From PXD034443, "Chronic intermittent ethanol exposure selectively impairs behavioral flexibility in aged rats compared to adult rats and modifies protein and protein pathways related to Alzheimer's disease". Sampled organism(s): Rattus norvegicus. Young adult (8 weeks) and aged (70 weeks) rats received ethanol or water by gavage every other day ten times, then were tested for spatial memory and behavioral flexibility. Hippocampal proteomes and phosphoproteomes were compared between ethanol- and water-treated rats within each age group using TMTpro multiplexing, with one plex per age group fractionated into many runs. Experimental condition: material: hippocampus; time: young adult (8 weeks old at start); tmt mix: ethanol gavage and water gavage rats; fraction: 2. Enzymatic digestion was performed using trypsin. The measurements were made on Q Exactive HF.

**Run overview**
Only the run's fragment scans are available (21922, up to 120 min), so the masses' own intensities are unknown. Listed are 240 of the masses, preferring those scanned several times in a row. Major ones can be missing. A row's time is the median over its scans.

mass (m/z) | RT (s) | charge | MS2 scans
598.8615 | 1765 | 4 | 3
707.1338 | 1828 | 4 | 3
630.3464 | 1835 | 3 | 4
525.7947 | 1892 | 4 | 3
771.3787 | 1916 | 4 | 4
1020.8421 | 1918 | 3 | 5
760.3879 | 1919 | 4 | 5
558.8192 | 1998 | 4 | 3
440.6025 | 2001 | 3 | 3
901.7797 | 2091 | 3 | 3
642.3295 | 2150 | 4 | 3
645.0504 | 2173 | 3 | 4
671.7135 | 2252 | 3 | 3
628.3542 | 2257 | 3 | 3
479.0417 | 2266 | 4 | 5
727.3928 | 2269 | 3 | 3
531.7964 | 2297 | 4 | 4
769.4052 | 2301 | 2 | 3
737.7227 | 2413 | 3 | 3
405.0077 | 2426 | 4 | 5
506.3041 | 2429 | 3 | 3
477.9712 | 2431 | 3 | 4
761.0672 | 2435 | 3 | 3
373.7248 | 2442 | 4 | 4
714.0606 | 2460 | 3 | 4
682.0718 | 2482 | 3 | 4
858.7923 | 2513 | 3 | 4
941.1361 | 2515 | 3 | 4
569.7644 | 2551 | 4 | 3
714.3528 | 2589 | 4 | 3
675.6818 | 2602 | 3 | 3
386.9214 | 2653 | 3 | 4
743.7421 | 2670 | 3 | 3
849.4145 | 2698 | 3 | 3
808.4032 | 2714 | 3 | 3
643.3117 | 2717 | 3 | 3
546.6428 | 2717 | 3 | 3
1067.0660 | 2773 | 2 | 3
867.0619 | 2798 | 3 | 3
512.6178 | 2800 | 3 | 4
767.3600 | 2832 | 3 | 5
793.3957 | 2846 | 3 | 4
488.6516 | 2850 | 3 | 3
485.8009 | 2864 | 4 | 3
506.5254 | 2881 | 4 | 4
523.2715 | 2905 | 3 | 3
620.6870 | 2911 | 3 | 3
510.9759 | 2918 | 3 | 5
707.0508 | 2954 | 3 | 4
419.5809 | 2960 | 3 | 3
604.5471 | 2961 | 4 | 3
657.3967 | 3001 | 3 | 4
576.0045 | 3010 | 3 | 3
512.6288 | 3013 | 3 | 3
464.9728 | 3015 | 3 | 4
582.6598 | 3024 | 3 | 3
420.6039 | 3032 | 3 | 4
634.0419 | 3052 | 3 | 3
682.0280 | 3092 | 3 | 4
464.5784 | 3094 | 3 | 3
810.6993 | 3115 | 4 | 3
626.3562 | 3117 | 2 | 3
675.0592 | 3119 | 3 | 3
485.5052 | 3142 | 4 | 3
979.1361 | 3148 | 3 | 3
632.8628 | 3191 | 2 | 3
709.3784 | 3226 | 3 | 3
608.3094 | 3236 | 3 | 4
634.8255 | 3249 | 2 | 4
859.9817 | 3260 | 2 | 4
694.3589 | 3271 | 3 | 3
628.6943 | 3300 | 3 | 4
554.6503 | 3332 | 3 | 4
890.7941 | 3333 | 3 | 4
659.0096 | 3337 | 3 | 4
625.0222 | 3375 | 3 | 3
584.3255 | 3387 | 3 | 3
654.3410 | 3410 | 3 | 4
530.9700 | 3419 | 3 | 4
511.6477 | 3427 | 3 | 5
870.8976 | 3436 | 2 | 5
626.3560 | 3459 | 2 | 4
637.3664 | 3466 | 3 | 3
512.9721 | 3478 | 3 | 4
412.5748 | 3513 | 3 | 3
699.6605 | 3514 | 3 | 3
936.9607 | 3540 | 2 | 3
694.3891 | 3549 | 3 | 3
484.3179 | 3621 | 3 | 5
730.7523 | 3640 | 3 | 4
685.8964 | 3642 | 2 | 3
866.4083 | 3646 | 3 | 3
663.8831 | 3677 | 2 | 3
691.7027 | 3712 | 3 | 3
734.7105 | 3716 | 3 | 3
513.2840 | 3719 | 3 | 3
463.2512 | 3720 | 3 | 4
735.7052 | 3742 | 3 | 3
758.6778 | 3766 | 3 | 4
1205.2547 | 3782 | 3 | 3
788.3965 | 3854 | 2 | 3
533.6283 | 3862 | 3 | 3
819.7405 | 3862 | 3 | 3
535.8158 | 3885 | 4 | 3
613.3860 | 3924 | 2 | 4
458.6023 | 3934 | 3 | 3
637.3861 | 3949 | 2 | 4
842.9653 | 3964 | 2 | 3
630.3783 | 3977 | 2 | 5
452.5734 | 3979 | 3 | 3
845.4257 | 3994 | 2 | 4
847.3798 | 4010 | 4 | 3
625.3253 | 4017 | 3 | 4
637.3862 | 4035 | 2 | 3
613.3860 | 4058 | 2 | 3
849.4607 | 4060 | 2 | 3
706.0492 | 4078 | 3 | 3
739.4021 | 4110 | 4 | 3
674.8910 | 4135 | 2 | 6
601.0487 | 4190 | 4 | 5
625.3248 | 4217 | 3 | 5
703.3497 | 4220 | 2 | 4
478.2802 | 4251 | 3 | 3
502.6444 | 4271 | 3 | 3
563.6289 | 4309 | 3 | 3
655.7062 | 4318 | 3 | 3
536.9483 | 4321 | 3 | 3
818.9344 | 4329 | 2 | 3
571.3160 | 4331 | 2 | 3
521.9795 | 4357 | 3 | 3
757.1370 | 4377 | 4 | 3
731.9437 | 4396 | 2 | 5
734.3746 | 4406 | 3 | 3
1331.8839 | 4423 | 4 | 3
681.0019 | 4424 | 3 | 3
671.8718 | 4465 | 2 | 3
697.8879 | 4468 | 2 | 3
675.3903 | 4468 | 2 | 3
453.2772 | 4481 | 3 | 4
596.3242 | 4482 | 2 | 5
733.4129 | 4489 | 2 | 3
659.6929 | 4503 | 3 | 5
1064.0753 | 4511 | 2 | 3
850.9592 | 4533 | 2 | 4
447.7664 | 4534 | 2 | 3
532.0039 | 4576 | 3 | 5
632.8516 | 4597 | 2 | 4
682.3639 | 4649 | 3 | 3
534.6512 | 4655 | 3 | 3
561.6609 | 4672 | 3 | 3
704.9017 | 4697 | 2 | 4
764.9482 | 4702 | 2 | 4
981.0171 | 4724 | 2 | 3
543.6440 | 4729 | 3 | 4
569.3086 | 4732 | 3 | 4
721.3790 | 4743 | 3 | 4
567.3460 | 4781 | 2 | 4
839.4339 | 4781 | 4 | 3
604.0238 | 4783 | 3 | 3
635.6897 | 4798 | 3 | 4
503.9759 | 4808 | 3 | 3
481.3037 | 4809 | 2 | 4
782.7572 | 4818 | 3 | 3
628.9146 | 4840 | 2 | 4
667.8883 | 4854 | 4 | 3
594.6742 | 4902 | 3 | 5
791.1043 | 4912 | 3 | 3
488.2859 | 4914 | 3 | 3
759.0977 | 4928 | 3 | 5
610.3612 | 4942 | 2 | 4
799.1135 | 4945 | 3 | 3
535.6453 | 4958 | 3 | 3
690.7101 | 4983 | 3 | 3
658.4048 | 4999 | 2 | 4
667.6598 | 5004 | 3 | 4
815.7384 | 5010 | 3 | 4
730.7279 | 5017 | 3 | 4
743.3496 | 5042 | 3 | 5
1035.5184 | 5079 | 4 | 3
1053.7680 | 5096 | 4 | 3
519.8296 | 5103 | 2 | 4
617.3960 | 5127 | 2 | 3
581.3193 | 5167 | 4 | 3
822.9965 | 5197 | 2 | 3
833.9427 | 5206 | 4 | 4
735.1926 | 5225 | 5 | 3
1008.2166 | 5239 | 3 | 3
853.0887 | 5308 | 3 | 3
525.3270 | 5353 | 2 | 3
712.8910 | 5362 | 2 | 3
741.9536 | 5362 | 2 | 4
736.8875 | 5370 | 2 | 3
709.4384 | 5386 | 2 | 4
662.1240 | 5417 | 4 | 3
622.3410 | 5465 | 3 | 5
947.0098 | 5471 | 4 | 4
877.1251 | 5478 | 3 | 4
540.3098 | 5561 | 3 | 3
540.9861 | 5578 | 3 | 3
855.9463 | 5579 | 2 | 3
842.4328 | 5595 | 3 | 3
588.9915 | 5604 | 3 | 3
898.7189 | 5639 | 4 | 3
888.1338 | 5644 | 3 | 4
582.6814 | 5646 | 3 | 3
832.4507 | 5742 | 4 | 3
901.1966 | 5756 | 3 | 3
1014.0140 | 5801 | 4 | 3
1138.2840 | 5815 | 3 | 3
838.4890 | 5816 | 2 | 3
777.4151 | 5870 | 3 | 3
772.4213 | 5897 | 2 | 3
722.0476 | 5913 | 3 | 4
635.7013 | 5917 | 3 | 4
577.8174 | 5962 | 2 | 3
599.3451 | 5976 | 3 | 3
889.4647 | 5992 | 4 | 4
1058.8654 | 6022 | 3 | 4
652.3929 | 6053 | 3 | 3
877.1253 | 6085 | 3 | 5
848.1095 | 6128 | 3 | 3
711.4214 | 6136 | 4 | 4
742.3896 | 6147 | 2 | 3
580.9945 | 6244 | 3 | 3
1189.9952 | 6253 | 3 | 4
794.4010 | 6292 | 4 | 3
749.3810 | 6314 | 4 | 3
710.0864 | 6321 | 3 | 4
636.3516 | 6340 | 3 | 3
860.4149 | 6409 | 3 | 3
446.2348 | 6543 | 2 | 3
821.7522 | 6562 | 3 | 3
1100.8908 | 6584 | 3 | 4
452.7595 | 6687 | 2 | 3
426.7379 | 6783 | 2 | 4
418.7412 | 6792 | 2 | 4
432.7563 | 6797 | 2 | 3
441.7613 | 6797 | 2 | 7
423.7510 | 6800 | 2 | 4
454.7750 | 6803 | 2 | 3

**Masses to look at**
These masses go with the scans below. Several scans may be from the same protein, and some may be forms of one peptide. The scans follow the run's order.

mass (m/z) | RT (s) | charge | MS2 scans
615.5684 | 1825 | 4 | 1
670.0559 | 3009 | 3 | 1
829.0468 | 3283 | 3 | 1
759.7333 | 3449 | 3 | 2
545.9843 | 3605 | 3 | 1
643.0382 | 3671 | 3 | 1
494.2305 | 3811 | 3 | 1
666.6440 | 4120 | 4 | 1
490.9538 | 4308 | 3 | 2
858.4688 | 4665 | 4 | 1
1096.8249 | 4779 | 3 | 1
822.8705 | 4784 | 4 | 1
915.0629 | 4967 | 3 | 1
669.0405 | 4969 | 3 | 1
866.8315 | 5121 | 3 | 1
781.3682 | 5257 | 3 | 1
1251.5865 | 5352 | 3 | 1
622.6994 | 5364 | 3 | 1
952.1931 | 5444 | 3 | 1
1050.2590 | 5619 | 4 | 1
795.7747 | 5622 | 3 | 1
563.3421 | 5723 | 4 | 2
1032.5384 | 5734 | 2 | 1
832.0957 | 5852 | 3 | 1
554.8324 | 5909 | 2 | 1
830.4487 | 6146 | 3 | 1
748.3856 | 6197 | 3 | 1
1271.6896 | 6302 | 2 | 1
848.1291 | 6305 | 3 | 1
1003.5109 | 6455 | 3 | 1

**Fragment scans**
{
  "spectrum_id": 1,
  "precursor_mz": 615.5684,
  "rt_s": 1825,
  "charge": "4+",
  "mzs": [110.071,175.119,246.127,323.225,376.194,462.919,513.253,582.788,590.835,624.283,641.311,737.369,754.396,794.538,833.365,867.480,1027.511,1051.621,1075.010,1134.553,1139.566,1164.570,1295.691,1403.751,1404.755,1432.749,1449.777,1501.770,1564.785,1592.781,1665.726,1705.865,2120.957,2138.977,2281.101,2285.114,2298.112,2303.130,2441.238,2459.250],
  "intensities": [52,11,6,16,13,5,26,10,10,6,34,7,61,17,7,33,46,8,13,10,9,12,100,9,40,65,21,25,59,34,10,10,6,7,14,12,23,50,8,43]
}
Interpreted peaks: 110.071 is imm. H | 175.119 is y1 | 376.194 is y3 | 513.253 is y4 | 582.788 is y9++ | 590.835 is b5++ | 624.283 is y5-NH3 | 641.311 is y5 | 737.369 is y6-NH3 | 754.396 is y6 | 794.538 is b2 | 833.365 is y13++ | 867.480 is y7 | 1027.511 is y8 | 1051.621 is b4 | 1134.553 is b14-NH3++ | 1164.570 is y9 | 1295.691 is b6 | 1404.755 is a7 | 1432.749 is b7 | 1564.785 is a8 | 1592.781 is b8 | 1665.726 is y13 | 1705.865 is b9 | 2459.250 is precursor
Putative peptide: [TMTpro]-GK[TMTpro]PC[Carbamidomethyl]EDHC[Carbamidomethyl]ILQHSNR
Reliability: 99%
From: Protein Abitram (Abitram, D4AE08)

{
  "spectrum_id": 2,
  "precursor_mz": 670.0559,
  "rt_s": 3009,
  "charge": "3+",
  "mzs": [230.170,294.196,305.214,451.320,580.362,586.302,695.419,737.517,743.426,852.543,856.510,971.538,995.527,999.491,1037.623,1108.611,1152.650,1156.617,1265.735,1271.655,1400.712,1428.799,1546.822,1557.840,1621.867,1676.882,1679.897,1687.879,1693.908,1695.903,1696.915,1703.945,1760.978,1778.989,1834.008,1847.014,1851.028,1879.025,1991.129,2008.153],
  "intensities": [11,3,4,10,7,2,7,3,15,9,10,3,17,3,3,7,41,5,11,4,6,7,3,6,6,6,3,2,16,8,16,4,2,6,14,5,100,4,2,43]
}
Interpreted peaks: 305.214 is intact tag | 451.320 is y1 | 580.362 is y2 | 737.517 is b1 | 743.426 is y3 | 852.543 is b2 | 856.510 is y4 | 971.538 is y5 | 1037.623 is b4 | 1152.650 is b5 | 1156.617 is y7 | 1265.735 is b6 | 1271.655 is y8 | 1428.799 is b7 | 1557.840 is b8 | 2008.153 is precursor
Putative peptide: [TMTpro]-K[TMTpro]DANDIYEK[TMTpro]
Reliability: 99%
From: Chloride intracellular channel protein 6 (Clic6, Q811Q2)

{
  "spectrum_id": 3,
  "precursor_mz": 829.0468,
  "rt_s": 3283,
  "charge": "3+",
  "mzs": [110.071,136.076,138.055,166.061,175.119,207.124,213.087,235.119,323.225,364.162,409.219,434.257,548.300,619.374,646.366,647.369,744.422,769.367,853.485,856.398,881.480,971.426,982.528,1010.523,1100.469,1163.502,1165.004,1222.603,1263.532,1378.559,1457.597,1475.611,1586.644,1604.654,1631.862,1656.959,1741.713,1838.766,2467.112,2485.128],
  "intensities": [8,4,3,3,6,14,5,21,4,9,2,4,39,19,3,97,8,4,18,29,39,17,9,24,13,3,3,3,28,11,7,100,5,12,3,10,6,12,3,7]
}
Interpreted peaks: 110.071 is imm. H | 136.076 is imm. Y | 175.119 is y1 | 207.124 is int. PH-CO | 213.087 is int. PD | 235.119 is int. PH | 364.162 is int. PHE | 409.219 is y3 | 434.257 is b1 | 548.300 is b2 | 619.374 is a3 | 647.369 is b3 | 744.422 is b4 | 769.367 is y6 | 853.485 is a5 | 856.398 is y7 | 881.480 is b5 | 971.426 is y8 | 982.528 is a6 | 1010.523 is b6 | 1100.469 is y9 | 1222.603 is b8 | 1263.532 is y10 | 1378.559 is y11 | 1457.597 is y12-H2O | 1475.611 is y12 | 1586.644 is y13-H2O | 1604.654 is y13 | 1741.713 is y14 | 1838.766 is y15 | 2485.128 is precursor
Putative peptide: [TMTpro]-ENVPHEPDYEDSSC[Carbamidomethyl]LYAR
Reliability: 99%
From: Phosphatase and actin regulator 1 (Phactr1, P62024)

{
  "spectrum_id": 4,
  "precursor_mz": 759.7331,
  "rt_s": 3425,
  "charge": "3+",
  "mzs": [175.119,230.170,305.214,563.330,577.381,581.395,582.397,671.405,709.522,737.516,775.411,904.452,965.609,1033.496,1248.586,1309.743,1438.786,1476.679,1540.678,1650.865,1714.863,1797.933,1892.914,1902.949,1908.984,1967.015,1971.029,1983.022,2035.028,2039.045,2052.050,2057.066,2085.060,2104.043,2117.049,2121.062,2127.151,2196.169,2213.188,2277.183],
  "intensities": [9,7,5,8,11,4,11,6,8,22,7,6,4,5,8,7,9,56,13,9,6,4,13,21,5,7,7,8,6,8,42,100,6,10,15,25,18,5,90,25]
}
Interpreted peaks: 175.119 is y1 | 305.214 is intact tag | 563.330 is y4 | 709.522 is a1 | 737.516 is b1 | 775.411 is y6-CH4SO | 904.452 is y7-CH4SO | 965.609 is b3 | 1033.496 is y8-CH4SO | 1248.586 is y10-CH4SO | 1309.743 is b6 | 1438.786 is b7 | 1476.679 is y12-CH4SO | 1540.678 is y12 | 1650.865 is b9-CH4SO | 1714.863 is b9 | 1797.933 is b10-CH4SO | 2085.060 is b12-H2O | 2277.183 is precursor
Putative peptide: [TMTpro]-K[TMTpro]PMSQEEM[Oxidation]EFIQR
Reliability: 90%
From: Alpha-ketoglutarate dehydrogenase subunit 4 (Kgd4, A0A8I6AK02)

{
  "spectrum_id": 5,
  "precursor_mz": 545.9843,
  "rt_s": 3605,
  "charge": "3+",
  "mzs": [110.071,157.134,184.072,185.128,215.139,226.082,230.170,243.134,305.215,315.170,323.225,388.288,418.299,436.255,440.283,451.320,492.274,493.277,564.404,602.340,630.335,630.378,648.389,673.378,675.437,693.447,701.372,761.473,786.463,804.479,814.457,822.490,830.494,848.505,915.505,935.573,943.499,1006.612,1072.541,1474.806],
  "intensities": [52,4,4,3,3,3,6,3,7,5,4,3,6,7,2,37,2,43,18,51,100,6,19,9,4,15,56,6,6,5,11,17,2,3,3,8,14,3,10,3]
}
Interpreted peaks: 110.071 is imm. H | 157.134 is int. AL-CO | 185.128 is int. AL | 215.139 is int. LE-CO | 243.134 is int. LE | 305.215 is intact tag | 436.255 is b1 | 451.320 is y1 | 493.277 is b2 | 564.404 is y2 | 602.340 is a3 | 630.335 is b3 | 673.378 is a4 | 675.437 is y3-H2O | 693.447 is y3 | 701.372 is b4 | 786.463 is a5 | 804.479 is y4-H2O | 814.457 is b5 | 822.490 is y4 | 915.505 is a6 | 935.573 is y5 | 943.499 is b6 | 1006.612 is y6 | 1072.541 is b7
Putative peptide: [TMTpro]-MGHALEEIK[TMTpro]
Reliability: 99%
From: KH RNA binding domain containing, signal transduction associated 3 (Khdrbs3, A0ABK0LBZ8)

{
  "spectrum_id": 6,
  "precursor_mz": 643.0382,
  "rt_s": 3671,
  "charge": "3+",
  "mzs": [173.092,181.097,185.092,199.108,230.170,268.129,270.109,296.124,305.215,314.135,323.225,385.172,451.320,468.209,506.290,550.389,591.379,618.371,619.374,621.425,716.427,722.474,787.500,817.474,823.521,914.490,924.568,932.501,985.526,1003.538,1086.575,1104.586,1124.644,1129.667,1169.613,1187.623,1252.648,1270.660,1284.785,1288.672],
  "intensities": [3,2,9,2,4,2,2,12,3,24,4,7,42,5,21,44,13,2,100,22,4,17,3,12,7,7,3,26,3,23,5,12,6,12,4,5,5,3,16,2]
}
Interpreted peaks: 173.092 is int. AT | 181.097 is int. PT-H2O | 199.108 is int. PT | 296.124 is int. PTD-H2O | 305.215 is intact tag | 314.135 is int. PTD | 385.172 is int. PTDA | 451.320 is y1 | 506.290 is b2 | 550.389 is y2 | 591.379 is a3 | 619.374 is b3 | 621.425 is y3 | 716.427 is b4 | 722.474 is y4 | 817.474 is b5 | 823.521 is y5 | 914.490 is b6-H2O | 924.568 is y6 | 932.501 is b6 | 985.526 is b7-H2O | 1003.538 is b7 | 1086.575 is b8-H2O | 1104.586 is b8 | 1187.623 is b9-H2O | 1288.672 is b10-H2O
Putative peptide: [TMTpro]-SNLPTDATTTAVK[TMTpro]
Reliability: 99%
From: Phosphatidylinositol 3,4,5-trisphosphate-dependent Rac exchanger 1 protein (Prex1, A0A8I6GLR6)

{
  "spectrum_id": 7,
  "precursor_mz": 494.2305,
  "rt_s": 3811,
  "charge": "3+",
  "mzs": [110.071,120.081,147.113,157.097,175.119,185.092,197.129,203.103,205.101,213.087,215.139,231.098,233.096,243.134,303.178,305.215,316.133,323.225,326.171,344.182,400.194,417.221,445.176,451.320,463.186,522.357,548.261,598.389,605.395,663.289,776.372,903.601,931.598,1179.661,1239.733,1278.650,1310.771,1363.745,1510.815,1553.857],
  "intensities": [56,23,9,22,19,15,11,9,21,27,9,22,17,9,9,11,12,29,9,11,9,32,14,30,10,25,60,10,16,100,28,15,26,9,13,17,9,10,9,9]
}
Interpreted peaks: 175.119 is y1 | 203.103 is int. TE-CO | 205.101 is a2 | 213.087 is int. TE-H2O | 215.139 is int. EL-CO | 231.098 is int. TE | 233.096 is b2 | 243.134 is int. EL | 303.178 is y2 | 316.133 is b3-H2O | 326.171 is int. TEL-H2O | 344.182 is int. TEL | 400.194 is y3-NH3 | 417.221 is y3 | 445.176 is b4-H2O | 463.186 is b4 | 548.261 is y4 | 663.289 is y5 | 776.372 is y6
Putative peptide: TMTELEIDMNQR
Reliability: 99%
From: Ubiquitin carboxyl-terminal hydrolase (Usp5, A6ILL7)

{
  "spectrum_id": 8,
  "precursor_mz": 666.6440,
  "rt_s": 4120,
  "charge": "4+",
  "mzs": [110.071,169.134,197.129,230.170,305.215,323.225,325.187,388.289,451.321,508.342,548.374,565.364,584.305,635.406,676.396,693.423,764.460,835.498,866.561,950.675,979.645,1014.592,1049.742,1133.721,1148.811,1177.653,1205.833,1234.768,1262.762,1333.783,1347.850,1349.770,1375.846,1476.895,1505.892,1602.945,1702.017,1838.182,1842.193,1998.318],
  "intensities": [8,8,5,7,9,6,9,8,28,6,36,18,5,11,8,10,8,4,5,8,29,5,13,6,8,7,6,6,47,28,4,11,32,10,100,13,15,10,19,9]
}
Interpreted peaks: 305.215 is intact tag | 325.187 is int. PVQ | 451.321 is y1 | 565.364 is y2 | 676.396 is y3-NH3 | 693.423 is y3 | 764.460 is y4 | 835.498 is y5 | 866.561 is b2 | 979.645 is b3 | 1133.721 is b5 | 1234.768 is a6 | 1262.762 is b6 | 1347.850 is a7 | 1375.846 is b7
Putative peptide: [TMTpro]-EK[TMTpro]LPGELEPVQAAQNK[TMTpro]
Reliability: 99%
From: Eukaryotic translation initiation factor 3 subunit G (Eif3g, Q5RK09)

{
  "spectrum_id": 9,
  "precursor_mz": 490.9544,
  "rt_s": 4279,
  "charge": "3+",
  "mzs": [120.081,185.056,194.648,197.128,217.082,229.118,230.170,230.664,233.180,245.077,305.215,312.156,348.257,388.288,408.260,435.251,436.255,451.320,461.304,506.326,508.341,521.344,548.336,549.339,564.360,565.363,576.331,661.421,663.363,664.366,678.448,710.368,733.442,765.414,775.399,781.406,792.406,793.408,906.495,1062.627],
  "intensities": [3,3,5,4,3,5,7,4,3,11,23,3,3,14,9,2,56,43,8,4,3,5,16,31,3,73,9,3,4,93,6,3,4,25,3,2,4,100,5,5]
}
Interpreted peaks: 217.082 is int. DE-CO | 229.118 is int. ID | 245.077 is int. DE | 305.215 is intact tag | 408.260 is a1 | 436.255 is b1 | 451.320 is y1 | 521.344 is a2 | 548.336 is y2-NH3 | 549.339 is b2 | 565.363 is y2 | 661.421 is y3-NH3 | 664.366 is b3 | 678.448 is y3 | 765.414 is a4 | 775.399 is b4-H2O | 793.408 is b4 | 906.495 is b5
Putative peptide: [TMTpro]-MIDELNK[TMTpro]
Reliability: 99%
From: Phosphatase and actin regulator 1 (Phactr1, P62024)

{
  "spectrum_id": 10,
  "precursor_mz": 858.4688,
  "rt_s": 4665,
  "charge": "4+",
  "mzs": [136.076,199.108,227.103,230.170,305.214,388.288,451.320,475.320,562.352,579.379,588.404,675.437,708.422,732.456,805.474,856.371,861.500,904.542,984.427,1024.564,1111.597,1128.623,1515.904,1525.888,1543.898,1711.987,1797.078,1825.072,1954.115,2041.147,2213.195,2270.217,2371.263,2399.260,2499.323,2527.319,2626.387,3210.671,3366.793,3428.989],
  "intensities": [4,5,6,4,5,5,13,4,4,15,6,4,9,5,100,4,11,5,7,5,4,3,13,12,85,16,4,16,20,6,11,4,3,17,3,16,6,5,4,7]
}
Interpreted peaks: 136.076 is imm. Y | 199.108 is int. PE-CO | 227.103 is int. PE | 305.214 is intact tag | 451.320 is y1 | 475.320 is b2 | 562.352 is y2-NH3 | 579.379 is y2 | 588.404 is b3 | 675.437 is b4 | 708.422 is y3 | 732.456 is b5 | 805.474 is y4 | 861.500 is b6 | 904.542 is y5 | 1024.564 is b7 | 1111.597 is b8 | 1515.904 is a9 | 1525.888 is b9-H2O | 1543.898 is b9 | 1711.987 is b11 | 1797.078 is a12 | 1825.072 is b12 | 1954.115 is b13 | 2041.147 is b14 | 2213.195 is b16 | 2270.217 is b17 | 2371.263 is a18 | 2399.260 is b18 | 2499.323 is a19 | 2527.319 is b19 | 2626.387 is b20
Putative peptide: [TMTpro]-GLLSGEYSK[TMTpro]PALESGDGEQVPEQK[TMTpro]
Reliability: 99%
From: Ubiquitin carboxyl-terminal hydrolase (Usp5, A6ILL7)

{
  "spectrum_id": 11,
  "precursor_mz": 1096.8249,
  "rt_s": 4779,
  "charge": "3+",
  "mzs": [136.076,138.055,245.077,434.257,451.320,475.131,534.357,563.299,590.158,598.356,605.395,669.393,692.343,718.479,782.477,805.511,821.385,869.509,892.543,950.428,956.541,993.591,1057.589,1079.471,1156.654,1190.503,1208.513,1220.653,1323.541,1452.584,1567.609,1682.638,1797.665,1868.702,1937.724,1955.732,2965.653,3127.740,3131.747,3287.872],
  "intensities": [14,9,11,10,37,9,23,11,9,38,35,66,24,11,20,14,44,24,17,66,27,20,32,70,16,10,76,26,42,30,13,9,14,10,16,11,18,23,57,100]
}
Interpreted peaks: 136.076 is imm. Y | 245.077 is int. ED | 434.257 is b1 | 451.320 is y1 | 475.131 is int. DEDD | 534.357 is y2-CH4SO | 563.299 is b2 | 598.356 is y2 | 605.395 is y3-CH4SO | 669.393 is y3 | 692.343 is b3 | 718.479 is y4-CH4SO | 782.477 is y4 | 805.511 is y5-CH4SO | 821.385 is b4 | 869.509 is y5 | 892.543 is y6-CH4SO | 950.428 is b5 | 956.541 is y6 | 993.591 is y7-CH4SO | 1057.589 is y7 | 1079.471 is b6 | 1156.654 is y8-CH4SO | 1190.503 is b7-H2O | 1208.513 is b7 | 1220.653 is y8 | 1323.541 is b8 | 1452.584 is b9 | 1567.609 is b10 | 1682.638 is b11 | 1797.665 is b12 | 1868.702 is b13 | 1937.724 is b14-H2O | 1955.732 is b14
Putative peptide: [TMTpro]-EEEEEEEDEDDDASLYTSSLAM[Oxidation]K[TMTpro]
Reliability: 99%
From: Phosphatase and actin regulator 1 (Phactr1, P62024)

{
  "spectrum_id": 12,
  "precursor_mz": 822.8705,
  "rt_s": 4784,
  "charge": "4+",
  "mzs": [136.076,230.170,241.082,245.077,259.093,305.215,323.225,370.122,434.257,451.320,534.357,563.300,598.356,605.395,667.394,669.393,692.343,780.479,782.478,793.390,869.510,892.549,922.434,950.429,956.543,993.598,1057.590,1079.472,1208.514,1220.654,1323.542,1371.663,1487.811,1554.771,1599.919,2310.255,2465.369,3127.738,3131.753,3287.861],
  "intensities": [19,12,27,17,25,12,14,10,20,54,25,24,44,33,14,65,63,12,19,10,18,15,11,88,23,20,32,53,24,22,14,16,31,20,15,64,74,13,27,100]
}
The same neutral mass as scan 11, at another charge and at about the same time. The peaks in common include scan 11's y1, y2, y3, y4, y5, y6, y7 and y8.
Interpreted peaks: 136.076 is imm. Y | 241.082 is int. EE-H2O | 245.077 is int. ED | 259.093 is int. EE | 305.215 is intact tag | 434.257 is b1 | 451.320 is y1 | 534.357 is y2-CH4SO | 563.300 is b2 | 598.356 is y2 | 605.395 is y3-CH4SO | 669.393 is y3 | 692.343 is b3 | 782.478 is y4 | 869.510 is y5 | 892.549 is y6-CH4SO | 922.434 is a5 | 950.429 is b5 | 956.543 is y6 | 993.598 is y7-CH4SO | 1057.590 is y7 | 1079.472 is b6 | 1208.514 is b7 | 1220.654 is y8 | 1323.542 is b8
Putative peptide: [TMTpro]-EEEEEEEDEDDDASLYTSSLAM[Oxidation]K[TMTpro]
Reliability: 99%
From: Phosphatase and actin regulator 1 (Phactr1, P62024)

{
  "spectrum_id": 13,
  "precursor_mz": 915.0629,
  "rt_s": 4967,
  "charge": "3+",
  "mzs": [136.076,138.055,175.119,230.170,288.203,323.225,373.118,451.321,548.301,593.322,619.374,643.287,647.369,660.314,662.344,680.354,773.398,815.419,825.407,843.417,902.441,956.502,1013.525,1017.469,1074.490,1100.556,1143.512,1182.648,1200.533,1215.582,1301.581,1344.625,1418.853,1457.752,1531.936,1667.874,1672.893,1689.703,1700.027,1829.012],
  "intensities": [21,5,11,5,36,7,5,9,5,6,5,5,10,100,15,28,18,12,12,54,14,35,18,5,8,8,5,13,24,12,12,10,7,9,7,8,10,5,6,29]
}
Interpreted peaks: 136.076 is imm. Y | 175.119 is y1 | 288.203 is y2 | 373.118 is int. PC[Carbamidomethyl]D | 593.322 is b3 | 643.287 is y5-NH3 | 660.314 is y5 | 662.344 is b4-H2O | 680.354 is b4 | 773.398 is y6 | 815.419 is a5 | 825.407 is b5-H2O | 843.417 is b5 | 902.441 is y7 | 956.502 is b6 | 1013.525 is b7 | 1017.469 is y8 | 1074.490 is y9 | 1100.556 is b8 | 1143.512 is y10-H3PO4 | 1200.533 is y11-H3PO4 | 1215.582 is b9 | 1301.581 is y12-H3PO4 | 1344.625 is b10 | 1689.703 is y16-H3PO4
Putative peptide: [TMTpro]-SNSSYLGSDETGS[Phospho]GDELPC[Carbamidomethyl]DIR
Reliability: 98%
From: Phosphatidylinositol 3,4,5-trisphosphate-dependent Rac exchanger 1 protein (Prex1, A0A8I6GLR6)

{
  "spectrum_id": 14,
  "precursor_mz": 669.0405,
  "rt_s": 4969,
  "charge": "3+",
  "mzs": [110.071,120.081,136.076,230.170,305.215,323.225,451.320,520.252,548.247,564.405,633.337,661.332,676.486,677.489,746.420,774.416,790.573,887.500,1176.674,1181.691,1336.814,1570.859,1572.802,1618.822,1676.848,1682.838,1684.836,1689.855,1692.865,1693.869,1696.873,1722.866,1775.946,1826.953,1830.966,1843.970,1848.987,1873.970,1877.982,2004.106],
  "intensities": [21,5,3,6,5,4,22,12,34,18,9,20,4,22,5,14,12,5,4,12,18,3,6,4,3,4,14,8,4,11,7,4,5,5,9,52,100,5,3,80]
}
Interpreted peaks: 305.215 is intact tag | 451.320 is y1
Putative peptide: [TMTpro]-ELAEQLGLSTGEK[TMTpro] with a sodium ion in place of a proton (+21.982 Da); the site is not settled
Reliability: 35%
Also possible: [TMTpro]-MEGEGRGRWALGLLR (15%); other (50%)
More than one sequence is compatible with the scan.
From: Eukaryotic translation initiation factor 3 subunit G (Eif3g, Q5RK09), if the peptide is right

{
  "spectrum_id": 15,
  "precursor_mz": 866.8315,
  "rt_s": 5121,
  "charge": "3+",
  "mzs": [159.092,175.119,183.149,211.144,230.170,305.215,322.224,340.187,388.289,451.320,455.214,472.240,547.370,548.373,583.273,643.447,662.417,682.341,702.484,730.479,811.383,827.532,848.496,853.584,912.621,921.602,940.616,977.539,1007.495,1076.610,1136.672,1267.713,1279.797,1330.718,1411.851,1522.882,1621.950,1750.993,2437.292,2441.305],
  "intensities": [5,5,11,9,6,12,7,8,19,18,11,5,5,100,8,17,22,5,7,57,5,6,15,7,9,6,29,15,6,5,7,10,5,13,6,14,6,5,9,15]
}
Interpreted peaks: 159.092 is imm. W | 183.149 is int. PL-CO | 211.144 is int. PL | 305.215 is intact tag | 340.187 is int. PLE | 451.320 is y1 | 455.214 is int. PLED | 548.373 is y2 | 583.273 is int. PLEDQ | 643.447 is int. PLK[TMTpro] | 662.417 is y3 | 682.341 is int. PLEDQV | 702.484 is a4 | 730.479 is b4 | 827.532 is b5 | 848.496 is y4 | 853.584 is int. PLK[TMTpro]PL | 912.621 is a6 | 940.616 is b6 | 977.539 is y5 | 1076.610 is y6 | 1279.797 is b9 | 1522.882 is b11 | 1621.950 is b12 | 1750.993 is b13
Putative peptide: SPLK[TMTpro]PLPLEDQVEWNPK[TMTpro]
Reliability: 99%
From: Lysophosphatidic acid phosphatase type 6 (Acp6, F6Q1U6)

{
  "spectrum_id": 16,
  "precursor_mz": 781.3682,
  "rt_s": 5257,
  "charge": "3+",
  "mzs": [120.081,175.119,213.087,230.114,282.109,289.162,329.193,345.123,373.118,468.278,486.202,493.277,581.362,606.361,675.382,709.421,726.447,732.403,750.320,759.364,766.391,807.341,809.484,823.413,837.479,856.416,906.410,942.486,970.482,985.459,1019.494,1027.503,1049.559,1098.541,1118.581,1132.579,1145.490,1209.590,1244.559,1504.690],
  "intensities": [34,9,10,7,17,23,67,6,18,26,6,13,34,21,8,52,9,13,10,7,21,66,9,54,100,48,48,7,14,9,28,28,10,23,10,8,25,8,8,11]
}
Interpreted peaks: 120.081 is imm. F | 175.119 is y1 | 213.087 is int. DP | 329.193 is y3 | 486.202 is int. VC[Carbamidomethyl]EP | 493.277 is b2 | 606.361 is b3 | 759.364 is y7 | 766.391 is b4 | 823.413 is b5 | 856.416 is y8 | 942.486 is a6 | 970.482 is b6 | 985.459 is y9 | 1027.503 is b7 | 1098.541 is b8 | 1145.490 is y10 | 1244.559 is y11
Putative peptide: [TMTpro]-GMLC[Carbamidomethyl]GFGAVC[Carbamidomethyl]EPSVEDPGR
Reliability: 99%
From: Agrin (Agrn, P25304)

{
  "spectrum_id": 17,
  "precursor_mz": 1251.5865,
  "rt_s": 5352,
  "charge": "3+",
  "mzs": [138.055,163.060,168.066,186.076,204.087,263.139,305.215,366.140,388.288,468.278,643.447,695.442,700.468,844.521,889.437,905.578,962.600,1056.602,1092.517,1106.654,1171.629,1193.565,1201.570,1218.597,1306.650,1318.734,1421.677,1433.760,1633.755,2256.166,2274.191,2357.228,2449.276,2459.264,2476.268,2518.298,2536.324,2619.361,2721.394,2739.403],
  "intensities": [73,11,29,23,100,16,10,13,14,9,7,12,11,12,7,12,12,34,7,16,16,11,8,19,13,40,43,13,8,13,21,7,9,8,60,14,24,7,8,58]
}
Interpreted peaks: none made
Putative peptide: none found

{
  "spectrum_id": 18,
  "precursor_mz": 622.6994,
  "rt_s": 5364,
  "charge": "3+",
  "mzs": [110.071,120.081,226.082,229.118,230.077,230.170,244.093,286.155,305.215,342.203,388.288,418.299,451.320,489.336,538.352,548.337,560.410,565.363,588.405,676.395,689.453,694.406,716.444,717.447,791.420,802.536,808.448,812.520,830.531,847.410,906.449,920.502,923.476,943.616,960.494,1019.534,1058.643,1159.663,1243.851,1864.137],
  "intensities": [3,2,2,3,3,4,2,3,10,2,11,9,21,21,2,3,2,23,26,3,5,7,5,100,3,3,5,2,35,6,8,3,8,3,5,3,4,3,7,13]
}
Interpreted peaks: 226.082 is int. NE-H2O | 229.118 is int. VE | 230.077 is int. DN | 244.093 is int. NE | 305.215 is intact tag | 342.203 is int. VEI | 418.299 is b1 | 451.320 is y1 | 489.336 is b2 | 548.337 is y2-NH3 | 560.410 is a3 | 565.363 is y2 | 588.405 is b3 | 676.395 is y3-H2O | 689.453 is a4 | 694.406 is y3 | 717.447 is b4 | 791.420 is y4-NH3 | 802.536 is a5 | 808.448 is y4 | 812.520 is b5-H2O | 830.531 is b5 | 906.449 is y5-NH3 | 923.476 is y5 | 943.616 is b6 | 1019.534 is y6-NH3 | 1058.643 is b7
Putative peptide: [TMTpro]-LAVEILDNENK[TMTpro]
Reliability: 99%
From: Interferon-induced, double-stranded RNA-activated protein kinase (Eif2ak2, Q63184)

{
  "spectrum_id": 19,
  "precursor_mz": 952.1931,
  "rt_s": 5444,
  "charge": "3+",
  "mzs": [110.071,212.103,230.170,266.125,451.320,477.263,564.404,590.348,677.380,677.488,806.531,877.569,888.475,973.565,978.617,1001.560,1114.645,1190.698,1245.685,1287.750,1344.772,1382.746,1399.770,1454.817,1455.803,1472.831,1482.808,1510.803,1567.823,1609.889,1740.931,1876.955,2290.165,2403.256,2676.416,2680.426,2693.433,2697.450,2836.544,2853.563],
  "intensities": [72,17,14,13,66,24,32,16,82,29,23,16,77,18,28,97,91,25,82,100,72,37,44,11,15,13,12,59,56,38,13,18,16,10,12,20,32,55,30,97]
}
Interpreted peaks: 110.071 is imm. H | 212.103 is int. PN | 266.125 is int. HQ | 451.320 is y1 | 477.263 is b2 | 564.404 is y2 | 590.348 is b3 | 677.380 is b4 | 677.488 is y3 | 806.531 is y4 | 877.569 is y5 | 888.475 is b6 | 973.565 is a7 | 978.617 is y6 | 1001.560 is b7 | 1114.645 is b8 | 1190.698 is y8 | 1245.685 is b9 | 1287.750 is y9 | 1344.772 is y10 | 1382.746 is b10 | 1454.817 is y11-H2O | 1455.803 is y11-NH3 | 1472.831 is y11 | 1482.808 is a11 | 1510.803 is b11 | 1567.823 is b12 | 1609.889 is y12 | 1740.931 is y13 | 1876.955 is b15
Putative peptide: [TMTpro]-GN[Deamidated]LSPNLLMHQGPPDTAELIK[TMTpro]
Reliability: 98%
From: Alpha-ketoglutarate dehydrogenase subunit 4 (Kgd4, A0A8I6AK02)

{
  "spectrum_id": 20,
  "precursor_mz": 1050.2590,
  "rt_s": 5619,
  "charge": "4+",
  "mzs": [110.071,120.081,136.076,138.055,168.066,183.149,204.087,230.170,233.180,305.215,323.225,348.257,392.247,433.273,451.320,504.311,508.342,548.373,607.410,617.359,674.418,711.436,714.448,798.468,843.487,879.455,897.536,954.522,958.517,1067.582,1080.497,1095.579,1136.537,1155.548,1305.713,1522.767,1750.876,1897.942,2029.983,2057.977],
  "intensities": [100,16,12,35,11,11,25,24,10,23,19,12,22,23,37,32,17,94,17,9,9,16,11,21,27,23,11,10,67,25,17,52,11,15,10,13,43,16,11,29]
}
Interpreted peaks: 110.071 is imm. H | 120.081 is imm. F | 136.076 is imm. Y | 305.215 is intact tag | 433.273 is b1 | 451.320 is y1 | 504.311 is b2 | 548.373 is y2 | 711.436 is y3 | 714.448 is b4 | 798.468 is y4 | 843.487 is b5 | 897.536 is y5 | 958.517 is b6 | 1067.582 is a7 | 1095.579 is b7 | 1305.713 is b9 | 1522.767 is b11 | 1750.876 is b13 | 1897.942 is b14 | 2029.983 is a15 | 2057.977 is b15
Putative peptide: [TMTpro]-QAPLEDHPLC[Carbamidomethyl]GLDFC[Carbamidomethyl]PTNC[Carbamidomethyl]HINFMEVSYPK[TMTpro]
Reliability: 99%
From: Phosphatidylinositol 3,4,5-trisphosphate-dependent Rac exchanger 1 protein (Prex1, A0A8I6GLR6)

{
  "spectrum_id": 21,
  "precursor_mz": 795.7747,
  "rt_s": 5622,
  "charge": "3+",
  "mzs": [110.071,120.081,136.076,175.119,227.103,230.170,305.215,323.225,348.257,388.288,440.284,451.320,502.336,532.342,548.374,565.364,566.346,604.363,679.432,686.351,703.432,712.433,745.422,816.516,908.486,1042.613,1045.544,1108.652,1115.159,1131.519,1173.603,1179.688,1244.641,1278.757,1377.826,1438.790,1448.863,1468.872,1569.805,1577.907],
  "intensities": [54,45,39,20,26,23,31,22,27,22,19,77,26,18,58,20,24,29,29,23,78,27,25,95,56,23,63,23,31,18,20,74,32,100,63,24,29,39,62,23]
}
Interpreted peaks: 110.071 is imm. H | 136.076 is imm. Y | 175.119 is y1 | 227.103 is int. PE | 305.215 is intact tag | 502.336 is y4 | 604.363 is b3 | 703.432 is b4 | 745.422 is y6 | 816.516 is b5 | 908.486 is y7 | 1042.613 is b7 | 1045.544 is y8 | 1173.603 is y9 | 1244.641 is y10 | 1569.805 is y13
Putative peptide: [TMTpro]-LEGVLPEVAQHYQDTLIR
Reliability: 99%
From: IQ motif containing GTPase activating protein 1 (Iqgap1, A0A8I6AJK7)

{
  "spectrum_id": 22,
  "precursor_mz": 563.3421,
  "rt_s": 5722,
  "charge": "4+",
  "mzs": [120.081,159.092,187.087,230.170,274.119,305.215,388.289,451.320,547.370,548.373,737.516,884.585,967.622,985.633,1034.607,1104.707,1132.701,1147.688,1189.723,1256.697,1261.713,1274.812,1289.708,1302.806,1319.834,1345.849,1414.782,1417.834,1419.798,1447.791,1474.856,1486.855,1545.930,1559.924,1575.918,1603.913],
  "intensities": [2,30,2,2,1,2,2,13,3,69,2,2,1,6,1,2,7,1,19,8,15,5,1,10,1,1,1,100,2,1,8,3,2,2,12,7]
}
Interpreted peaks: 120.081 is imm. F | 159.092 is imm. W | 305.215 is intact tag | 451.320 is y1 | 548.373 is y2 | 737.516 is b1 | 884.585 is b2 | 967.622 is b3-H2O | 985.633 is b3 | 1104.707 is a4 | 1132.701 is b4 | 1189.723 is b5 | 1274.812 is a6 | 1302.806 is b6 | 1417.834 is b7 | 1575.918 is a8 | 1603.913 is b8
Putative peptide: [TMTpro]-K[TMTpro]FTFGLDWVPK[TMTpro]
Reliability: 99%
From: Ubiquitin carboxyl-terminal hydrolase (Usp5, A6ILL7)

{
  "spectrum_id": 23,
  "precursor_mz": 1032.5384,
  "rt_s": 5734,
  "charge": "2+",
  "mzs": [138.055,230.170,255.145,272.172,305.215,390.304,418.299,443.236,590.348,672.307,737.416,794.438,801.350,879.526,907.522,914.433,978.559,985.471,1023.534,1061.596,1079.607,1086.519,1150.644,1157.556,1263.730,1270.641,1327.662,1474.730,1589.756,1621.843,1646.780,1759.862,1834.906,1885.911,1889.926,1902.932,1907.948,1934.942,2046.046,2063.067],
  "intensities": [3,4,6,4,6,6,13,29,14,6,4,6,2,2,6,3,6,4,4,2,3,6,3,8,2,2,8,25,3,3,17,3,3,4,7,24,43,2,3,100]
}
Interpreted peaks: 255.145 is y2-NH3 | 272.172 is y2 | 305.215 is intact tag | 390.304 is a1 | 418.299 is b1 | 443.236 is y4 | 590.348 is b3 | 672.307 is y6 | 737.416 is b4 | 794.438 is b5 | 801.350 is y7 | 879.526 is a6 | 907.522 is b6 | 914.433 is y8 | 978.559 is b7 | 985.471 is y9 | 1023.534 is precursor-H2O++ | 1061.596 is b8-H2O | 1079.607 is b8 | 1086.519 is y10 | 1150.644 is b9 | 1157.556 is y11 | 1263.730 is b10 | 1270.641 is y12 | 1327.662 is y13 | 1474.730 is y14 | 1589.756 is y15 | 1621.843 is b13 | 1646.780 is y16
Putative peptide: [TMTpro]-IGDFGLATALENDGNPR
Reliability: 99%
From: Interferon-induced, double-stranded RNA-activated protein kinase (Eif2ak2, Q63184)

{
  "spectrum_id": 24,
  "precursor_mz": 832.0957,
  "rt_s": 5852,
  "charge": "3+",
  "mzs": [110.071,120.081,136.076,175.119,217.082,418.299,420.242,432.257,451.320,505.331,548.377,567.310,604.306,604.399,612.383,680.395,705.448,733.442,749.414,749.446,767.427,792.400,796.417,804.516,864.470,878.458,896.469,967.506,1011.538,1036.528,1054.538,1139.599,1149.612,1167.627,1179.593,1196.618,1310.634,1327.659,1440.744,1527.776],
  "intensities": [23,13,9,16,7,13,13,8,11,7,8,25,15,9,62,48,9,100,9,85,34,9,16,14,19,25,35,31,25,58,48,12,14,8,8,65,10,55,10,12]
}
Interpreted peaks: 110.071 is imm. H | 120.081 is imm. F | 175.119 is y1 | 217.082 is int. SE | 420.242 is b1 | 567.310 is b2 | 612.383 is y5 | 680.395 is b3 | 749.414 is b4-H2O | 749.446 is y6 | 767.427 is b4 | 864.470 is y7 | 878.458 is b5-H2O | 896.469 is b5 | 967.506 is b6 | 1011.538 is y8 | 1036.528 is b7-H2O | 1054.538 is b7 | 1139.599 is y9 | 1149.612 is b8-H2O | 1167.627 is b8 | 1179.593 is y10-NH3 | 1196.618 is y10 | 1310.634 is y11-NH3 | 1327.659 is y11 | 1440.744 is y12 | 1527.776 is y13
Putative peptide: [TMTpro]-DFLSEASIMGQFDHPNIIR
Reliability: 99%
From: Ephrin type-B receptor 1 (Ephb1, P09759)

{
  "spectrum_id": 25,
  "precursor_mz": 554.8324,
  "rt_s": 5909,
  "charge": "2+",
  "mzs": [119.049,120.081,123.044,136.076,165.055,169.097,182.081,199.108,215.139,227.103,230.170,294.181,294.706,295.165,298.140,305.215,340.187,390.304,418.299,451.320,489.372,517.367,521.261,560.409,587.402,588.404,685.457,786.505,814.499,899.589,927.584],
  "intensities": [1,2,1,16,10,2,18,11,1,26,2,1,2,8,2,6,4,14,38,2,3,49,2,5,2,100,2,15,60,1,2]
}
Interpreted peaks: 136.076 is imm. Y | 169.097 is int. AP | 182.081 is y1 | 199.108 is int. PE-CO | 227.103 is int. PE | 295.165 is y2 | 298.140 is int. APE | 305.215 is intact tag | 340.187 is int. PEL | 390.304 is a1 | 418.299 is b1 | 489.372 is a2 | 517.367 is b2 | 521.261 is y4 | 560.409 is a3 | 588.404 is b3 | 685.457 is b4 | 786.505 is a5 | 814.499 is b5 | 899.589 is a6 | 927.584 is b6
Putative peptide: [TMTpro]-IVAPELY
Reliability: 99%
From: Electron transfer flavoprotein subunit alpha, mitochondrial (Etfa, P13803)

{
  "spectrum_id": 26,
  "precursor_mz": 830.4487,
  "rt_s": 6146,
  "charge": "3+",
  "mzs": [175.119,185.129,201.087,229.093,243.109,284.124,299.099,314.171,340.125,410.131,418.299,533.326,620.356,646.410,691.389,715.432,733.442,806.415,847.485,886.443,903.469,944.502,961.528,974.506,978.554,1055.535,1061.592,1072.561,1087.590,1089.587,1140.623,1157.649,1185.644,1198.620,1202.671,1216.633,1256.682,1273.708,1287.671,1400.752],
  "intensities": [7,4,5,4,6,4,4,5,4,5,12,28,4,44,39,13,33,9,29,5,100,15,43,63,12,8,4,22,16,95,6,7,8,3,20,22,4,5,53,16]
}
Interpreted peaks: 175.119 is y1 | 185.129 is int. IA | 201.087 is int. AE | 229.093 is int. NN | 243.109 is int. NQ | 284.124 is int. APD | 314.171 is int. IAE | 418.299 is b1 | 533.326 is b2 | 620.356 is y5 | 646.410 is b3 | 691.389 is y6 | 715.432 is b4-H2O | 733.442 is b4 | 806.415 is y7 | 847.485 is b5 | 886.443 is y8-NH3 | 903.469 is y8 | 944.502 is b6-NH3 | 961.528 is b6 | 974.506 is y9 | 1061.592 is a7 | 1072.561 is b7-NH3 | 1087.590 is y10 | 1089.587 is b7 | 1185.644 is b8-NH3 | 1198.620 is y11-H2O | 1202.671 is b8 | 1216.633 is y11 | 1256.682 is b9-NH3 | 1273.708 is b9 | 1287.671 is y12 | 1400.752 is y13
Putative peptide: [TMTpro]-IDLSNNQIAEIAPDAFQGLR
Reliability: 99%
From: Slit homolog 1 protein (Slit1, O88279)

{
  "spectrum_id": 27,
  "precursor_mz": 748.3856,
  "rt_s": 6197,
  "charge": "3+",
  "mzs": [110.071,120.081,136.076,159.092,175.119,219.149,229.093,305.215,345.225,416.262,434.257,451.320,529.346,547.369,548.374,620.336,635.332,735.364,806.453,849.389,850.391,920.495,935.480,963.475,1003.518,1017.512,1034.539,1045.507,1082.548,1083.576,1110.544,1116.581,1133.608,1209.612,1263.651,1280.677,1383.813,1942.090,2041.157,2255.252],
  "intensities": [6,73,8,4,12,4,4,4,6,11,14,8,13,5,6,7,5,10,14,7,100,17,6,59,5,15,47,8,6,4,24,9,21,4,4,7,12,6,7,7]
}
Interpreted peaks: 120.081 is imm. F | 136.076 is imm. Y | 159.092 is imm. W | 175.119 is y1 | 229.093 is int. NN | 305.215 is intact tag | 345.225 is y3 | 416.262 is y4 | 434.257 is b1 | 529.346 is y5 | 620.336 is b2 | 735.364 is b3 | 806.453 is y7 | 850.391 is b4 | 920.495 is y8 | 935.480 is a5 | 963.475 is b5 | 1017.512 is y9-NH3 | 1034.539 is y9 | 1082.548 is a6 | 1110.544 is b6 | 1116.581 is y10-NH3 | 1133.608 is y10 | 1209.612 is b7 | 1263.651 is y11-NH3 | 1280.677 is y11
Putative peptide: [TMTpro]-EWDDLFVNNNYLAAVR
Reliability: 99%
From: TBC1 domain family member 5 (Tbc1d5, A0A0G2K712)

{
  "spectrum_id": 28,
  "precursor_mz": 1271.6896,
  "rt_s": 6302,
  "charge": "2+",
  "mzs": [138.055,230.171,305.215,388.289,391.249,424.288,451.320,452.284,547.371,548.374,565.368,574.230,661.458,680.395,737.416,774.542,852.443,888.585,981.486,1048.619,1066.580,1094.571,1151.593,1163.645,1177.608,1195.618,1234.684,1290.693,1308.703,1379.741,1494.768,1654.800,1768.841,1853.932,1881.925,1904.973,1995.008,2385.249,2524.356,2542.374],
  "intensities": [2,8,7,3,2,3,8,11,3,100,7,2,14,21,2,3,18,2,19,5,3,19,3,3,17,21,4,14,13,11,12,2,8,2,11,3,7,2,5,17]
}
Interpreted peaks: 305.215 is intact tag | 424.288 is a1 | 451.320 is y1 | 452.284 is b1 | 548.374 is y2 | 565.368 is b2 | 661.458 is y3 | 680.395 is b3 | 737.416 is b4 | 774.542 is y4 | 852.443 is b5 | 888.585 is y5 | 981.486 is b6 | 1048.619 is y6 | 1066.580 is a7 | 1094.571 is b7 | 1163.645 is y7 | 1177.608 is b8-H2O | 1195.618 is b8 | 1234.684 is y8 | 1290.693 is b9-H2O | 1308.703 is b9 | 1379.741 is b10 | 1494.768 is b11 | 1654.800 is b12 | 1768.841 is b13 | 1853.932 is a14 | 1881.925 is b14 | 1995.008 is b15 | 2542.374 is precursor
Putative peptide: [TMTpro]-FLDGDELTLADC[Carbamidomethyl]NLLPK[TMTpro]
Reliability: 99%
From: Chloride intracellular channel protein 6 (Clic6, Q811Q2) (or a close relative)

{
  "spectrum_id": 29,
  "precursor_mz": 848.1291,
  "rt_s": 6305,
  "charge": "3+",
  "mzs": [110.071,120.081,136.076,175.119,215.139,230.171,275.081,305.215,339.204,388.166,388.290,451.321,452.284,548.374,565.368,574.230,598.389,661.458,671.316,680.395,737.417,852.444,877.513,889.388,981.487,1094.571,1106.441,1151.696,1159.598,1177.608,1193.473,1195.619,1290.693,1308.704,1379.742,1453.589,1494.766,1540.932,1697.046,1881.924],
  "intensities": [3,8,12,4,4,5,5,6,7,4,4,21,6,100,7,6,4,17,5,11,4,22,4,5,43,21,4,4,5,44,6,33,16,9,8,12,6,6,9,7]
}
The same neutral mass as scan 28, at another charge and at about the same time. Recurring here: scan 28's b8, b9, b10, b11, b14, y1, y2 and y3.
Interpreted peaks: 120.081 is imm. F | 215.139 is int. LT | 275.081 is int. C[Carbamidomethyl]N | 305.215 is intact tag | 388.166 is int. C[Carbamidomethyl]NL | 451.321 is y1 | 452.284 is b1 | 548.374 is y2 | 565.368 is b2 | 661.458 is y3 | 680.395 is b3 | 737.417 is b4 | 852.444 is b5 | 981.487 is b6 | 1094.571 is b7 | 1177.608 is b8-H2O | 1195.619 is b8 | 1290.693 is b9-H2O | 1308.704 is b9 | 1379.742 is b10 | 1494.766 is b11 | 1881.924 is b14
Putative peptide: [TMTpro]-FLDGDELTLADC[Carbamidomethyl]NLLPK[TMTpro]
Reliability: 99%
From: Chloride intracellular channel protein 6 (Clic6, Q811Q2) (or a close relative)

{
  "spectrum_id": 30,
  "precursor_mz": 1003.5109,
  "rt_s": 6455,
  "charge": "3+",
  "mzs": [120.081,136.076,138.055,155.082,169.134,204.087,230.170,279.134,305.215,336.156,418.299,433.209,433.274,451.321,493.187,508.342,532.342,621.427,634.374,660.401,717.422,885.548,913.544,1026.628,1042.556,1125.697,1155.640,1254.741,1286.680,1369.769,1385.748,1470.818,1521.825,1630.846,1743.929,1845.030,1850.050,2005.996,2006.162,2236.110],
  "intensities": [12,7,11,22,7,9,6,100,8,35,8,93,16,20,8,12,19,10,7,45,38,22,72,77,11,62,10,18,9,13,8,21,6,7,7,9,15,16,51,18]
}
Interpreted peaks: 120.081 is imm. F | 136.076 is imm. Y | 155.082 is int. GP | 279.134 is y2 | 305.215 is intact tag | 336.156 is y3 | 433.209 is y4 | 433.274 is b1 | 493.187 is int. C[Carbamidomethyl]FNA | 532.342 is b2 | 660.401 is b3 | 717.422 is b4 | 885.548 is a6 | 913.544 is b6 | 1026.628 is b7 | 1125.697 is b8 | 1254.741 is b9 | 1369.769 is b10 | 1470.818 is b11 | 1630.846 is b12 | 1743.929 is b13 | 2236.110 is b17
Putative peptide: [TMTpro]-QVQGPVLVEDTC[Carbamidomethyl]LC[Carbamidomethyl]FNALGGLPGPY
Reliability: 99%
From: Inosine triphosphate pyrophosphatase (Itpa, D3ZW55)

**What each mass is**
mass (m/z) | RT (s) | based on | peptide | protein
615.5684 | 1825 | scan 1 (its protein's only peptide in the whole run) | [TMTpro]-GK[TMTpro]PC[Carbamidomethyl]EDHC[Carbamidomethyl]ILQHSNR | Abitram (rests on one peptide)
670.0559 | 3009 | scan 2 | [TMTpro]-K[TMTpro]DANDIYEK[TMTpro] | Clic6
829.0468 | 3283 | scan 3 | [TMTpro]-ENVPHEPDYEDSSC[Carbamidomethyl]LYAR | Phactr1
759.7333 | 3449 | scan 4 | [TMTpro]-K[TMTpro]PMSQEEM[Oxidation]EFIQR | Kgd4
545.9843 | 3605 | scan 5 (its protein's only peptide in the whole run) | [TMTpro]-MGHALEEIK[TMTpro] | Khdrbs3 (rests on one peptide)
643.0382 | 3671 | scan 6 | [TMTpro]-SNLPTDATTTAVK[TMTpro] | Prex1
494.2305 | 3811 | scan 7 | TMTELEIDMNQR | Usp5
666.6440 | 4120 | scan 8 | [TMTpro]-EK[TMTpro]LPGELEPVQAAQNK[TMTpro] | Eif3g
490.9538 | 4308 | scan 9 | [TMTpro]-MIDELNK[TMTpro] | Phactr1
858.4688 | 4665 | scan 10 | [TMTpro]-GLLSGEYSK[TMTpro]PALESGDGEQVPEQK[TMTpro] | Usp5
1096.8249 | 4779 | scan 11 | [TMTpro]-EEEEEEEDEDDDASLYTSSLAM[Oxidation]K[TMTpro] | Phactr1
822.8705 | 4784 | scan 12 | [TMTpro]-EEEEEEEDEDDDASLYTSSLAM[Oxidation]K[TMTpro] | Phactr1
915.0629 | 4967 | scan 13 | [TMTpro]-SNSSYLGSDETGS[Phospho]GDELPC[Carbamidomethyl]DIR | Prex1
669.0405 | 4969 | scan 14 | [TMTpro]-ELAEQLGLSTGEK[TMTpro] plus a sodium ion in place of a proton (+21.982 Da), site not determined (only a guess) | Eif3g, if the peptide is right
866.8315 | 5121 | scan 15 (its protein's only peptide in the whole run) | SPLK[TMTpro]PLPLEDQVEWNPK[TMTpro] | Acp6 (rests on one peptide)
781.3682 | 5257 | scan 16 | [TMTpro]-GMLC[Carbamidomethyl]GFGAVC[Carbamidomethyl]EPSVEDPGR | Agrn
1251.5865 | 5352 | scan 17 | unknown | -
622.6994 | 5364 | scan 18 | [TMTpro]-LAVEILDNENK[TMTpro] | Eif2ak2
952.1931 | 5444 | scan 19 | [TMTpro]-GN[Deamidated]LSPNLLMHQGPPDTAELIK[TMTpro] | Kgd4
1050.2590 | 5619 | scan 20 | [TMTpro]-QAPLEDHPLC[Carbamidomethyl]GLDFC[Carbamidomethyl]PTNC[Carbamidomethyl]HINFMEVSYPK[TMTpro] | Prex1
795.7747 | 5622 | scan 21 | [TMTpro]-LEGVLPEVAQHYQDTLIR | Iqgap1
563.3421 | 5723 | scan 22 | [TMTpro]-K[TMTpro]FTFGLDWVPK[TMTpro] | Usp5
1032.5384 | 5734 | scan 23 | [TMTpro]-IGDFGLATALENDGNPR | Eif2ak2
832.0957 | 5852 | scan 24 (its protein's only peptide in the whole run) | [TMTpro]-DFLSEASIMGQFDHPNIIR | Ephb1 (rests on one peptide)
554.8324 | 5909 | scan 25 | [TMTpro]-IVAPELY | Etfa
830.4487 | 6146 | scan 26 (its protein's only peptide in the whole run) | [TMTpro]-IDLSNNQIAEIAPDAFQGLR | Slit1 (rests on one peptide)
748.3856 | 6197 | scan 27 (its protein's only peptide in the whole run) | [TMTpro]-EWDDLFVNNNYLAAVR | Tbc1d5 (rests on one peptide)
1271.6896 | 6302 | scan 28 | [TMTpro]-FLDGDELTLADC[Carbamidomethyl]NLLPK[TMTpro] | Clic6 (or a close relative)
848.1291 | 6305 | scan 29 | [TMTpro]-FLDGDELTLADC[Carbamidomethyl]NLLPK[TMTpro] | Clic6 (or a close relative)
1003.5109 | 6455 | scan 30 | [TMTpro]-QVQGPVLVEDTC[Carbamidomethyl]LC[Carbamidomethyl]FNALGGLPGPY | Itpa

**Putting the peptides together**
- Scans 2, 28 and 29: 2 peptides of Chloride intracellular channel protein 6 (Clic6, Q811Q2). These scans cover residues 494-502 and 538-554 of its 612 residues. 1 of the peptides could also come from a close relative.
- Scans 3, 9, 11 and 12: 3 peptides of Phosphatase and actin regulator 1 (Phactr1, P62024). These scans cover residues 312-318 and 377-417 of its 580 residues.
- Scans 4 and 19: 2 peptides of Alpha-ketoglutarate dehydrogenase subunit 4 (Kgd4, A0A8I6AK02). These scans cover residues 110-130 and 139-151 of its 155 residues.
- Scans 6, 13 and 20: 3 peptides of Phosphatidylinositol 3,4,5-trisphosphate-dependent Rac exchanger 1 protein (Prex1, A0A8I6GLR6). These scans cover residues 941-970, 1175-1196 and 1503-1515 of its 1646 residues.
- Scans 7, 10 and 22: 3 peptides of Ubiquitin carboxyl-terminal hydrolase (Usp5, A6ILL7). These scans cover residues 292-303, 383-406 and 575-585 of its 858 residues.
- Scans 18 and 23: 2 peptides of Interferon-induced, double-stranded RNA-activated protein kinase (Eif2ak2, Q63184). These scans cover residues 69-79 and 389-405 of its 513 residues.